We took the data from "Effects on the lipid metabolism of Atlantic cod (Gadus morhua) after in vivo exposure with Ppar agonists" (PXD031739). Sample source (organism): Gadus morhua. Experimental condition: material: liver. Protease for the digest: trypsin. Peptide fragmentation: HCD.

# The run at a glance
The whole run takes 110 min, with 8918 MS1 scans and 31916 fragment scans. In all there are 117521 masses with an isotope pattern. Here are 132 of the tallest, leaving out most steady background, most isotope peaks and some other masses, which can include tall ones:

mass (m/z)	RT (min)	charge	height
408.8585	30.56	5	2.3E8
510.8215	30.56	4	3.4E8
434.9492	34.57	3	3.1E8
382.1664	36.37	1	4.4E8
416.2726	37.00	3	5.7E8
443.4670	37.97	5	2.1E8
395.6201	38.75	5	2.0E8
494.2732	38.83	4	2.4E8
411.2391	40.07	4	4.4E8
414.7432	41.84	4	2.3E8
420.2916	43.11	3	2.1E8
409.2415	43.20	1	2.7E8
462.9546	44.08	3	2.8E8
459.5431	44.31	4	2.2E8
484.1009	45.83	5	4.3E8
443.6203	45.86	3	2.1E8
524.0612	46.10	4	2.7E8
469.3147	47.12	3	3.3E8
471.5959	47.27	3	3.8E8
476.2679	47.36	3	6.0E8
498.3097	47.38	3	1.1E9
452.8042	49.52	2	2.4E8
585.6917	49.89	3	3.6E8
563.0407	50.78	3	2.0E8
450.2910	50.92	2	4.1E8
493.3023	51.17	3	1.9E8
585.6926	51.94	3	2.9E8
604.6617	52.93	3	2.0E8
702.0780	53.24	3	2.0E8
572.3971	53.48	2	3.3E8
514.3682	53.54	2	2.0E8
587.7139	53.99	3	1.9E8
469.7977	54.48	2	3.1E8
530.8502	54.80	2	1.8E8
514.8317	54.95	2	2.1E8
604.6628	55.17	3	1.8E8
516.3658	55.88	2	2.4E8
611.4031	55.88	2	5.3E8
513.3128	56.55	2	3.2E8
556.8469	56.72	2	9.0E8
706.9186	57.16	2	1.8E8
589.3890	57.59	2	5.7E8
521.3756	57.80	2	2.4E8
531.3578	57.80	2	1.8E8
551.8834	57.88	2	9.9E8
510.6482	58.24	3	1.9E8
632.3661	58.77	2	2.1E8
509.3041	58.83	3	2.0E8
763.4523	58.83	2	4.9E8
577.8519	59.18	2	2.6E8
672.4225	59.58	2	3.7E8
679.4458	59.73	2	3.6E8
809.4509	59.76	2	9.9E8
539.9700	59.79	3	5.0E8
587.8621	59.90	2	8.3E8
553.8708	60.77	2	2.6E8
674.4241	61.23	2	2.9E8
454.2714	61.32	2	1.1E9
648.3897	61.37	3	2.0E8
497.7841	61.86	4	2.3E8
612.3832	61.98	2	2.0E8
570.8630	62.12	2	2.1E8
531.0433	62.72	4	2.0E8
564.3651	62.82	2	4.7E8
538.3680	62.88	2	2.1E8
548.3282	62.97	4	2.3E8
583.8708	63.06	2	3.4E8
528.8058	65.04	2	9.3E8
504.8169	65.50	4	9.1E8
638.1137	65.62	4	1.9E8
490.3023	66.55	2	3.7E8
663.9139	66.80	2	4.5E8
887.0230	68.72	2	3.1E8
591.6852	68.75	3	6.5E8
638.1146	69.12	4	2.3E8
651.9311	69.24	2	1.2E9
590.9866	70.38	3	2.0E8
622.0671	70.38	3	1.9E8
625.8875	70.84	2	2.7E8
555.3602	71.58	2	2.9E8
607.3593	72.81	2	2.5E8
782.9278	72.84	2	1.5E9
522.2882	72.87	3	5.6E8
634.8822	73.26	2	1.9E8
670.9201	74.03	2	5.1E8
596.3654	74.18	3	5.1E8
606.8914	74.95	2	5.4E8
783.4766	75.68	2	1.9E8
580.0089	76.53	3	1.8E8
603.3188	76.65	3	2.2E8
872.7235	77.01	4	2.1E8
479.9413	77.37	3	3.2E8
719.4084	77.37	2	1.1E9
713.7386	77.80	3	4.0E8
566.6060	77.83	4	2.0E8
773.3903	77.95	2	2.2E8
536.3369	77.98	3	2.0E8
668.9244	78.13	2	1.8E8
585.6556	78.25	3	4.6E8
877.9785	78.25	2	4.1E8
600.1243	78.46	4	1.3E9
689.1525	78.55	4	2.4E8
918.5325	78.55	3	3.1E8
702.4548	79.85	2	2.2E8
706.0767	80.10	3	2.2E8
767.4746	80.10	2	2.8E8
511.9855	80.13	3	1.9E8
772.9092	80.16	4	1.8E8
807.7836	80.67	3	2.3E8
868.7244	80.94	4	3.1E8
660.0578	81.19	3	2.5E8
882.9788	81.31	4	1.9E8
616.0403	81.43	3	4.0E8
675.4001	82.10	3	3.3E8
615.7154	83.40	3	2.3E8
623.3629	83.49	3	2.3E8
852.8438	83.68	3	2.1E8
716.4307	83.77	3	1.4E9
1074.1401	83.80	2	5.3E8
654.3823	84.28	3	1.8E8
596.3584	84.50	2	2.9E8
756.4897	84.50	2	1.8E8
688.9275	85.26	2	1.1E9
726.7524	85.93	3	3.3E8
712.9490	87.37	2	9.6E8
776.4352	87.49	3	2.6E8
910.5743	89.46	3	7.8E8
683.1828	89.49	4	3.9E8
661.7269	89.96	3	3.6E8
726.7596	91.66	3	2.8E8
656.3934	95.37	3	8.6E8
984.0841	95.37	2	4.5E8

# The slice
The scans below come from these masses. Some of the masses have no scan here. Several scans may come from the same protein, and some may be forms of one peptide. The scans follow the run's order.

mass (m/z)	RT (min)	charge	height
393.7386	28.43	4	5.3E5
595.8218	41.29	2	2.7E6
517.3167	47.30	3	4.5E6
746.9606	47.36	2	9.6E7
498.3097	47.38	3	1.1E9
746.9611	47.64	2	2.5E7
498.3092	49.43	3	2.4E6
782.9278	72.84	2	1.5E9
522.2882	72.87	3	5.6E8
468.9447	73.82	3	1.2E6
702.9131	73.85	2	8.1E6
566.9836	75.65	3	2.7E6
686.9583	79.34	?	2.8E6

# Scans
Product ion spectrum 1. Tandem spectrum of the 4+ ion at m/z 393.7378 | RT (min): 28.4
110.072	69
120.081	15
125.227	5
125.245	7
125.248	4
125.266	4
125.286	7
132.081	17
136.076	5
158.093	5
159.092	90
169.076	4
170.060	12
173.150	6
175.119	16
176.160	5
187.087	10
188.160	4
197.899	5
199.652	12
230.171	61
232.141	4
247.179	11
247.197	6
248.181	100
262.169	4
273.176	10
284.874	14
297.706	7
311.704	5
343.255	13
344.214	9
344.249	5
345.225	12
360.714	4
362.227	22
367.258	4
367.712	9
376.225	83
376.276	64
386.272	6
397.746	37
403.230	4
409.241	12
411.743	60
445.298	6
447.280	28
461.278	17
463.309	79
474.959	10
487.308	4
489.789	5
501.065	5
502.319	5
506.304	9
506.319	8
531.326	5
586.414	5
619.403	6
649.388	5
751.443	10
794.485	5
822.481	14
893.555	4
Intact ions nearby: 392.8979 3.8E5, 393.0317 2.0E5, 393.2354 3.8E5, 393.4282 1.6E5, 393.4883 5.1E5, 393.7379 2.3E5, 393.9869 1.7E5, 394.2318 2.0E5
Sequence: (tmt)-RHVEAVWSK(tmt) picked at isotope +2 [almost certain]
From: Hemoglobin subunit beta-1 (hbb1, P84610) (or a close relative)
Marked peaks:
imm W: 159.092
b4^2: 376.225
y2: 463.309
imm H: 110.072
y1: 376.276
cleaved tag: 230.171
b5^2: 411.743
b6^2: 461.278
b5: 822.481
b4: 751.443
b4-NH3^2: 367.712
b2-NH3: 506.304
b1: 386.272
y2-H2O: 445.298
a5: 794.485
b3^2: 311.704
y3: 649.388
b5-NH3^2: 403.230
b2^2: 262.169

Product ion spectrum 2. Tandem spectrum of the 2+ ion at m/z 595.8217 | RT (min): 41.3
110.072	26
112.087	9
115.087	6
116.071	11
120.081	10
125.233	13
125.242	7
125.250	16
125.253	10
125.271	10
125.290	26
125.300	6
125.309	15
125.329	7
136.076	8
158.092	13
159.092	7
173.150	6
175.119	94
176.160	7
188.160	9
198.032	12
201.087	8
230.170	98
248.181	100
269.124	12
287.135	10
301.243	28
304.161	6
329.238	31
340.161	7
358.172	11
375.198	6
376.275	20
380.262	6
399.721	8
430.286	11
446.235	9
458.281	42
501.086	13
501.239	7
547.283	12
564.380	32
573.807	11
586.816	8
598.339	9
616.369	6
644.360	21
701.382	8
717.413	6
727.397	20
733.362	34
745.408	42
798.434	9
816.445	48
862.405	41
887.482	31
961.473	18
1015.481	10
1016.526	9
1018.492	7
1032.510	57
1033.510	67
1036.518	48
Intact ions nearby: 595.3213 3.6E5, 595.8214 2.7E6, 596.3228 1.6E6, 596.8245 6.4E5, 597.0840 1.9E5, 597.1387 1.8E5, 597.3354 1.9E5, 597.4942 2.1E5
Sequence: (tmt)-VEWTAAER [almost certain]
From: Hemoglobin subunit beta-1 (hbb1, P84610) (or a close relative)
Marked peaks:
cleaved tag: 230.170
y1: 175.119
b5: 816.445
b4: 745.408
b2: 458.281
y7: 862.405
y6: 733.362
b1: 329.238
b6: 887.482
a1: 301.243
b3: 644.360
b4-H2O: 727.397
y1-NH3: 158.092
y5: 547.283
y3-NH3: 358.172
a2: 430.286
y2-NH3: 287.135
imm R-NH3: 112.087
b5-H2O: 798.434
b7: 1016.526
y4: 446.235
precursor-H2O^2: 586.816
int AE: 201.087
imm W: 159.092
a3: 616.369
y3: 375.198
y2: 304.161
a4: 717.413

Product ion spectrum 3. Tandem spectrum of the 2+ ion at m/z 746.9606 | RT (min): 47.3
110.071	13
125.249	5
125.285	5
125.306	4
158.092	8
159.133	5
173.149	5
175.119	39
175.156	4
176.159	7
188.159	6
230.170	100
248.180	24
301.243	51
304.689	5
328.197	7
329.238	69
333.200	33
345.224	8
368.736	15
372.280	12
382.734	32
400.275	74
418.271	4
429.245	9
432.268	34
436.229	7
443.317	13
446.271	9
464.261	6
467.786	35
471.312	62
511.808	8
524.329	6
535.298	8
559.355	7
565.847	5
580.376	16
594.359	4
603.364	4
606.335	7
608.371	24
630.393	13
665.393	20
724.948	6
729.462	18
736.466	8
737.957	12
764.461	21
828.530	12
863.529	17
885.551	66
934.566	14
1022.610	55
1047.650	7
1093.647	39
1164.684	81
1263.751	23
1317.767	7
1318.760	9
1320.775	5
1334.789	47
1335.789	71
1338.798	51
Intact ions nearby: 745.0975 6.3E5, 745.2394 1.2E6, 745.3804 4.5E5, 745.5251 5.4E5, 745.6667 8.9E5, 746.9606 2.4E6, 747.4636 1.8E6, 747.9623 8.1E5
Sequence: (tmt)-VAAHGVVALTGLR [almost certain]
From: Hemoglobin subunit beta-1 (hbb1, P84610) (or a close relative)
Marked peaks:
cleaved tag: 230.170
y12: 1164.684
b2: 400.275
b1: 329.238
y9: 885.551
b3: 471.312
y10: 1022.610
a1: 301.243
y1: 175.119
y11: 1093.647
b8^2: 467.786
b7^2: 432.268
b6^2: 382.734
b4: 608.371
b6: 764.461
b5: 665.393
y7: 729.462
b7: 863.529
a4: 580.376
b8: 934.566
y6: 630.393
imm H: 110.071
a3: 443.317
y8: 828.530
precursor-H2O^2: 737.957
a2: 372.280
y4: 446.271
y4-NH3: 429.245
y10^2: 511.808
y1-NH3: 158.092
a6: 736.466
y3: 345.224
y5: 559.355
b9: 1047.650
y3-NH3: 328.197
b9^2: 524.329
b10-H2O^2: 565.847
b11-H2O^2: 594.359
b11^2: 603.364

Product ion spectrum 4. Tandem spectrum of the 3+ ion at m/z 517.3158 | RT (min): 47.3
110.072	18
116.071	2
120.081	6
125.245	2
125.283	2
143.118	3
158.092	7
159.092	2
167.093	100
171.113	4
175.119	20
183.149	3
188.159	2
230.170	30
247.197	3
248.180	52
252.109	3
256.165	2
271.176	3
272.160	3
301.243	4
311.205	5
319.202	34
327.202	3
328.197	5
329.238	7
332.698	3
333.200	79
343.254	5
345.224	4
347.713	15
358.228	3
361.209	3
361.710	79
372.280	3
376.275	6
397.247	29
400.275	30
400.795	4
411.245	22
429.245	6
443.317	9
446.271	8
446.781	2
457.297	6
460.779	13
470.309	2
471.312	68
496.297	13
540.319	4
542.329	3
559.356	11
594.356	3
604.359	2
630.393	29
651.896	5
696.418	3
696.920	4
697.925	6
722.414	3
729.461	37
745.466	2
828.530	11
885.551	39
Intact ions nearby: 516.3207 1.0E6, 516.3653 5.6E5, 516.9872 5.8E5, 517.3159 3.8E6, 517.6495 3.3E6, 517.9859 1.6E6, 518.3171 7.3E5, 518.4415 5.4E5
Compared with scan 3, this peptide measures about 57.02 Da heavier. The peaks in common include that scan's y1, y3, y4, y5, y6, y7, y8 and y9. Moved by the same mass, divided by the ion's charge: that scan's b5 to 722.414, b6^2 to 411.245, b7^2 to 460.779, b8^2 to 496.297, y10^2 to 540.319.
Sequence: (tmt)-VAAH(cam)GVVALTGLR [highly likely]
From: Hemoglobin subunit beta-1 (hbb1, P84610) (or a close relative)
Marked peaks:
b5^2: 361.710
b4^2: 333.200
b3: 471.312
y9: 885.551
y7: 729.461
b2: 400.275
cleaved tag: 230.170
y6: 630.393
b6^2: 411.245
y1: 175.119
imm H: 110.072
b8^2: 496.297
b7^2: 460.779
y8: 828.530
y5: 559.356
a3: 443.317
y4: 446.271
y1-NH3: 158.092
b1: 329.238
y4-NH3: 429.245
y3-NH3: 328.197
y3: 345.224
int VA: 171.113
a1: 301.243
y10^2: 540.319
b10-H2O^2: 594.356
y2-NH3: 271.176
b5: 722.414
int VA-CO: 143.118
int H(cam)G: 252.109
int LTG: 272.160
a2: 372.280
int GVVA: 327.202
y5-NH3: 542.329
int GVV: 256.165

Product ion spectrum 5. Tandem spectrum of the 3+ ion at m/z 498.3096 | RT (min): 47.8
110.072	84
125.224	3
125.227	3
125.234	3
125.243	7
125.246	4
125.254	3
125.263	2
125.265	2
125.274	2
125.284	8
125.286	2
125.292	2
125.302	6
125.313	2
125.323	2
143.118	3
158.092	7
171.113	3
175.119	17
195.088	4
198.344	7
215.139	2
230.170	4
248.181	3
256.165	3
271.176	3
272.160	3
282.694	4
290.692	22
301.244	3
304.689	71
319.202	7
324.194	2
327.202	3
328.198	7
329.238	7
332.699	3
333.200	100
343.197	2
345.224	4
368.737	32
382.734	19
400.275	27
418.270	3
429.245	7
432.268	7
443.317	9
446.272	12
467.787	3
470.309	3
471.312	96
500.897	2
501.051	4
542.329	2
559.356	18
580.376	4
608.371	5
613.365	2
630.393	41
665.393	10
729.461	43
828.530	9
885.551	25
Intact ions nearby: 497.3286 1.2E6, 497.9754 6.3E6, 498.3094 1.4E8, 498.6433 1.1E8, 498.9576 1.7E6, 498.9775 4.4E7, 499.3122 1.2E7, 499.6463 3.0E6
The same neutral mass as scan 3, at another charge and at about the same time. The peaks in common include scan 3's y1, y3, y4, y5, y6, y7, y8 and y9.
Sequence: (tmt)-VAAHGVVALTGLR [almost certain]
From: Hemoglobin subunit beta-1 (hbb1, P84610) (or a close relative)
Marked peaks:
b5^2: 333.200
b3: 471.312
imm H: 110.072
b4^2: 304.689
y7: 729.461
y6: 630.393
b2: 400.275
y9: 885.551
b6^2: 382.734
y5: 559.356
y1: 175.119
y4: 446.272
b5: 665.393
y8: 828.530
a3: 443.317
y4-NH3: 429.245
y3-NH3: 328.198
b7^2: 432.268
y1-NH3: 158.092
b1: 329.238
b4: 608.371
int HG: 195.088
y3: 345.224
a4: 580.376
cleaved tag: 230.170
a1: 301.244
int VA: 171.113
b8^2: 467.787
int VA-CO: 143.118
int LTG: 272.160
int GVVA: 327.202
int GVV: 256.165
y2-NH3: 271.176
y5-NH3: 542.329
y6-NH3: 613.365
int ALTG: 343.197
int LT: 215.139
b5-H2O^2: 324.194

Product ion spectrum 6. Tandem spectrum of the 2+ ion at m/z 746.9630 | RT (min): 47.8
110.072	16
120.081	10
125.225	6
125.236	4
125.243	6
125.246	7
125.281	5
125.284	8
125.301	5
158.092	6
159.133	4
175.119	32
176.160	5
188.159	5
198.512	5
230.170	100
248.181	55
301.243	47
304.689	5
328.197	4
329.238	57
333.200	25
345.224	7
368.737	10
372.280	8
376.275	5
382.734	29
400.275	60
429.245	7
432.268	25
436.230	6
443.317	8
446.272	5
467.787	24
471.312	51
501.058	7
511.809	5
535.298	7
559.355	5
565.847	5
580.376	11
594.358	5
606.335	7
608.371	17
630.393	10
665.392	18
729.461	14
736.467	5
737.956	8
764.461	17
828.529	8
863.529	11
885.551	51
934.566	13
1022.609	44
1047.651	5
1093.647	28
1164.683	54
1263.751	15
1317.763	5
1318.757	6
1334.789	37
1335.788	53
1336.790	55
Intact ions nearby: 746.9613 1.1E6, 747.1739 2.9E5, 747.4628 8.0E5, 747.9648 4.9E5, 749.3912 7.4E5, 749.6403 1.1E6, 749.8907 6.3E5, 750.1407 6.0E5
The same neutral mass as scan 5, at another charge and at about the same time. Shared peaks include scan 5's y1, y3, y4, y5, y6, y7, y8 and y9.
Sequence: (tmt)-VAAHGVVALTGLR [almost certain]
From: Hemoglobin subunit beta-1 (hbb1, P84610) (or a close relative)
Marked peaks:
cleaved tag: 230.170
b2: 400.275
b1: 329.238
y12: 1164.683
y9: 885.551
b3: 471.312
a1: 301.243
y10: 1022.609
y1: 175.119
b6^2: 382.734
y11: 1093.647
b7^2: 432.268
b8^2: 467.787
b5: 665.392
b4: 608.371
b6: 764.461
imm H: 110.072
y7: 729.461
b8: 934.566
a4: 580.376
b7: 863.529
y6: 630.393
a3: 443.317
a2: 372.280
precursor-H2O^2: 737.956
y8: 828.529
y4-NH3: 429.245
y3: 345.224
y1-NH3: 158.092
y4: 446.272
a6: 736.467
y5: 559.355
y10^2: 511.809
b11-H2O^2: 594.358
b10-H2O^2: 565.847
b9: 1047.651
y3-NH3: 328.197

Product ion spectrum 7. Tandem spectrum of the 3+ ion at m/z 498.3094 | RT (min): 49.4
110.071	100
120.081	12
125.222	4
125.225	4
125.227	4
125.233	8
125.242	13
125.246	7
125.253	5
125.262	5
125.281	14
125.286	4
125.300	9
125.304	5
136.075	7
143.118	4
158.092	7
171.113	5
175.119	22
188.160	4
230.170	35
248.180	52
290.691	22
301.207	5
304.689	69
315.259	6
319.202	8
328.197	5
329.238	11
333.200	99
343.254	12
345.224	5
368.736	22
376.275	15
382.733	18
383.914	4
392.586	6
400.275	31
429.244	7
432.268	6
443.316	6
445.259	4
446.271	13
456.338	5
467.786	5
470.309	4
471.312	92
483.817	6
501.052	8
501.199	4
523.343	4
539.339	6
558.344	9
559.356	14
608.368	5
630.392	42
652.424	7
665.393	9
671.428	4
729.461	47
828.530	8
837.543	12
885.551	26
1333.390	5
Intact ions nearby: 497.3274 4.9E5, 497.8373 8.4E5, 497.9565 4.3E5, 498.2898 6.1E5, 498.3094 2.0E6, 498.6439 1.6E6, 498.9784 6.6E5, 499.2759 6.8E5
Same neutral mass as scan 3, at another charge, but 2 min later. Recurring here: scan 3's y1, y3, y4, y5, y6, y7, y8 and y9.
Sequence: (tmt)-VAAHGVVALTGLR [almost certain]
From: Hemoglobin subunit beta-1 (hbb1, P84610) (or a close relative)
Marked peaks:
imm H: 110.071
b5^2: 333.200
b3: 471.312
b4^2: 304.689
y7: 729.461
y6: 630.392
cleaved tag: 230.170
b2: 400.275
y9: 885.551
y1: 175.119
b6^2: 382.733
y5: 559.356
y4: 446.271
b1: 329.238
b5: 665.393
y8: 828.530
y1-NH3: 158.092
y4-NH3: 429.244
a3: 443.316
b7^2: 432.268
y3: 345.224
int VA: 171.113
b4: 608.368
y3-NH3: 328.197
b8^2: 467.786
int VA-CO: 143.118

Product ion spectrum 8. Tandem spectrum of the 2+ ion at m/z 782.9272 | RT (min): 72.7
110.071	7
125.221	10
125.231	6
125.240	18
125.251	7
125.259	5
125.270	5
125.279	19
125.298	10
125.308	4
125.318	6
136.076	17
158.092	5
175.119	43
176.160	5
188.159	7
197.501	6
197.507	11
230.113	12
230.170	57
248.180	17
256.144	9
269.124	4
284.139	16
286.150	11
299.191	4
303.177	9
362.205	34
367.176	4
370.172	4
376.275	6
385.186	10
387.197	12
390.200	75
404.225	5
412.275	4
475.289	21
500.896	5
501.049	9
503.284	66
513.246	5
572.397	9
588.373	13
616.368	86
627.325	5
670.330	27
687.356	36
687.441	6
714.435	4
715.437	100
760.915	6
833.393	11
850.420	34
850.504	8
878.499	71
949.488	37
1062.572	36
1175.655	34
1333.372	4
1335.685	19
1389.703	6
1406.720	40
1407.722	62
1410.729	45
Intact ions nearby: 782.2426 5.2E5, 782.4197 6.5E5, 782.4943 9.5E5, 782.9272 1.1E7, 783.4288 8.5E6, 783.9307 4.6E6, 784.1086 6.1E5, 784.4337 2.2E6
Sequence: (tmt)-C(cam)LIVYPWTQR [almost certain]
From: Hemoglobin subunit beta-1 (hbb1, P84610) (or a close relative)
Marked peaks:
b4: 715.437
b3: 616.368
b1: 390.200
b5: 878.499
b2: 503.284
cleaved tag: 230.170
y1: 175.119
y7: 949.488
y8: 1062.572
y5: 687.356
y6: 850.420
y9: 1175.655
a1: 362.205
y5-NH3: 670.330
a2: 475.289
imm Y: 136.076
int PW: 284.139
a3: 588.373
y3-NH3: 387.197
int TQ: 230.113
y6-NH3: 833.393
y2-NH3: 286.150
int PWT: 385.186
int PW-CO: 256.144
y2: 303.177
a5: 850.504
a4: 687.441
y1-NH3: 158.092
int PWTQ: 513.246
y3: 404.225
int PWT-H2O: 367.176

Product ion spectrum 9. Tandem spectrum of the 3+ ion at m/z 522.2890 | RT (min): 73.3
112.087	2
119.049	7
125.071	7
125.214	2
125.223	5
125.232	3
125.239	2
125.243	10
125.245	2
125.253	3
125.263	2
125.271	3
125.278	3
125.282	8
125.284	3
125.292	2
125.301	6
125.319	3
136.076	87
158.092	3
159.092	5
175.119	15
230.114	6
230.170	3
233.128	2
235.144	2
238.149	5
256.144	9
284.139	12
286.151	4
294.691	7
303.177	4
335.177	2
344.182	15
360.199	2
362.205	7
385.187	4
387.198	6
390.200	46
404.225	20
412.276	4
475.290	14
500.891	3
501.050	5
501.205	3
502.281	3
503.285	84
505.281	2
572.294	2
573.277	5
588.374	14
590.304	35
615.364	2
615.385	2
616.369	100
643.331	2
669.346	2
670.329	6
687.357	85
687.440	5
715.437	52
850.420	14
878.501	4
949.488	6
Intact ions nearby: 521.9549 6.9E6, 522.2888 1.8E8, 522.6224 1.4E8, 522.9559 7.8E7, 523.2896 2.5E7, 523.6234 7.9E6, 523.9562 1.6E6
The same neutral mass as scan 8, in a different charge state. The peaks in common include that scan's b4, b5, y1, y2, y3, y5, y6 and y7.
Sequence: (tmt)-C(cam)LIVYPWTQR [almost certain]
From: Hemoglobin subunit beta-1 (hbb1, P84610) (or a close relative)
Marked peaks:
b3: 616.369
imm Y: 136.076
y5: 687.357
b2: 503.285
b4: 715.437
b1: 390.200
y4: 590.304
y3: 404.225
y5^2: 344.182
y1: 175.119
y6: 850.420
a2: 475.290
a3: 588.374
int PW: 284.139
int PW-CO: 256.144
a1: 362.205
y5-NH3: 670.329
y7: 949.488
y3-NH3: 387.198
int TQ: 230.114
imm W: 159.092
a4: 687.440
y4-NH3: 573.277
y2-NH3: 286.151
int PWT: 385.187
y2: 303.177
b5: 878.501
y1-NH3: 158.092
cleaved tag: 230.170
y5-H2O: 669.346
y5-H2O^2: 335.177
y4-H2O: 572.294
imm R-NH3: 112.087

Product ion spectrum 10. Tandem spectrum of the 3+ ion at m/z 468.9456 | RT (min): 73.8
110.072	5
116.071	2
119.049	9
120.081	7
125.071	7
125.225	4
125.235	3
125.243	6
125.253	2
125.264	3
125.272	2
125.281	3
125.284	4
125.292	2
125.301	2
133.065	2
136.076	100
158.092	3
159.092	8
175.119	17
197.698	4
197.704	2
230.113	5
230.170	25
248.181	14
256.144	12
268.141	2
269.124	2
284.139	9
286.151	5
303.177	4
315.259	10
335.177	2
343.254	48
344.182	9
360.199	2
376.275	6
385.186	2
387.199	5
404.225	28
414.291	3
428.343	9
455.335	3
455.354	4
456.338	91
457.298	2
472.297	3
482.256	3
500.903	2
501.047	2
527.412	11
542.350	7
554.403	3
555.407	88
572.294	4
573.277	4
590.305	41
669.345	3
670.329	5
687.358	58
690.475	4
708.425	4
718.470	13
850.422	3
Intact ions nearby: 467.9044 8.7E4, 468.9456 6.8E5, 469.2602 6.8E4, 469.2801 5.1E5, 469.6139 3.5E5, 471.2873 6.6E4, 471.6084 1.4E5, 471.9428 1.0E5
Against scan 8, this peptide measures about 160.02 Da lighter. Recurring here: scan 8's y1, y2, y3, y5 and y6. Shifted by that mass: scan 8's b2 to 343.254 (b1 here), b3 to 456.338 (b2 here), b4 to 555.407 (b3 here), b5 to 718.470 (b4 here).
Sequence: (tmt)-LIVYPWTQR [almost certain]
From: Hemoglobin subunit beta-1 (hbb1, P84610) (or a close relative)
Marked peaks:
imm Y: 136.076
b2: 456.338
b3: 555.407
y5: 687.358
b1: 343.254
y4: 590.305
y3: 404.225
cleaved tag: 230.170
y1: 175.119
b4: 718.470
int PW-CO: 256.144
a3: 527.412
a1: 315.259
a2: 428.343
int PW: 284.139
y5^2: 344.182
imm W: 159.092
int TQ: 230.113
y3-NH3: 387.199
y5-NH3: 670.329
y2-NH3: 286.151
a4: 690.475
y4-H2O: 572.294
y2: 303.177
y4-NH3: 573.277
y1-NH3: 158.092
y6: 850.422
y5-H2O: 669.345
int PWT: 385.186
y5-H2O^2: 335.177

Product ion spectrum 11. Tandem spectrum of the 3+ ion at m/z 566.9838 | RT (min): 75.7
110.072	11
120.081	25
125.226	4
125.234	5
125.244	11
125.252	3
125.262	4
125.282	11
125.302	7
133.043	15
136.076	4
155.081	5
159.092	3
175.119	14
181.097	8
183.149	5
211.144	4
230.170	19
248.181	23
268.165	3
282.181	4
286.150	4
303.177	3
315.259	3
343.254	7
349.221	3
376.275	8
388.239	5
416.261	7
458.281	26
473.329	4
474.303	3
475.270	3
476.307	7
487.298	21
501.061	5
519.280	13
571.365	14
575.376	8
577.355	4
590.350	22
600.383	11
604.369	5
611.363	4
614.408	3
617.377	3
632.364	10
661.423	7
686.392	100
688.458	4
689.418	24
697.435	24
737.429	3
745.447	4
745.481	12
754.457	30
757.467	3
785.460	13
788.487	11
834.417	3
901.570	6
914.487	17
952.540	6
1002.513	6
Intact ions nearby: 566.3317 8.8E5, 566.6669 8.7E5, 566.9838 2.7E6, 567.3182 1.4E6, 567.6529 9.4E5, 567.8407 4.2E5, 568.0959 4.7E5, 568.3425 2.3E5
Sequence: (tmt)-IDIDVC(cam)GPLALQR [almost certain]
From: Hemoglobin subunit beta-1 (hbb1, P84610) (or a close relative)
Marked peaks:
b4: 686.392
y7: 754.457
b2: 458.281
y6: 697.435
y4: 487.298
cleaved tag: 230.170
y8: 914.487
imm C(cam): 133.043
y1: 175.119
b3: 571.365
b5: 785.460
y5: 600.383
y3: 416.261
b1: 343.254
b7: 1002.513
int GP: 155.081
int PL-CO: 183.149
int PLA: 282.181
y2-NH3: 286.150
int PL: 211.144
a1: 315.259
a5: 757.467
y6^2: 349.221
y2: 303.177
y7-NH3: 737.429
int GPL: 268.165

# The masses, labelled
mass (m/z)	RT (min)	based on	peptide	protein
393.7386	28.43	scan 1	(tmt)-RHVEAVWSK(tmt) picked at isotope +2	hbb1 (or a close relative)
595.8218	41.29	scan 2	(tmt)-VEWTAAER	hbb1 (or a close relative)
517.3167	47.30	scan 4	(tmt)-VAAH(cam)GVVALTGLR	hbb1 (or a close relative)
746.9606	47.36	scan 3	(tmt)-VAAHGVVALTGLR	hbb1 (or a close relative)
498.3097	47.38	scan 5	(tmt)-VAAHGVVALTGLR	hbb1 (or a close relative)
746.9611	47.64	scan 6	(tmt)-VAAHGVVALTGLR	hbb1 (or a close relative)
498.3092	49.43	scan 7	(tmt)-VAAHGVVALTGLR	hbb1 (or a close relative)
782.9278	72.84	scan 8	(tmt)-C(cam)LIVYPWTQR	hbb1 (or a close relative)
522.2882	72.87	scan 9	(tmt)-C(cam)LIVYPWTQR	hbb1 (or a close relative)
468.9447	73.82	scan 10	(tmt)-LIVYPWTQR	hbb1 (or a close relative)
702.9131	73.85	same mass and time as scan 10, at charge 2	(tmt)-LIVYPWTQR	hbb1 (or a close relative)
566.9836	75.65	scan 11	(tmt)-IDIDVC(cam)GPLALQR	hbb1 (or a close relative)
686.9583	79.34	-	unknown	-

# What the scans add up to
- Scans 1, 2, 3, 4, 5, 6, 7, 8, 9, 10 and 11: 6 peptides of Hemoglobin subunit beta-1 (hbb1, P84610). These scans cover residues 2-41 and 61-73 of its 147 residues. 2 of the peptides could also come from a close relative.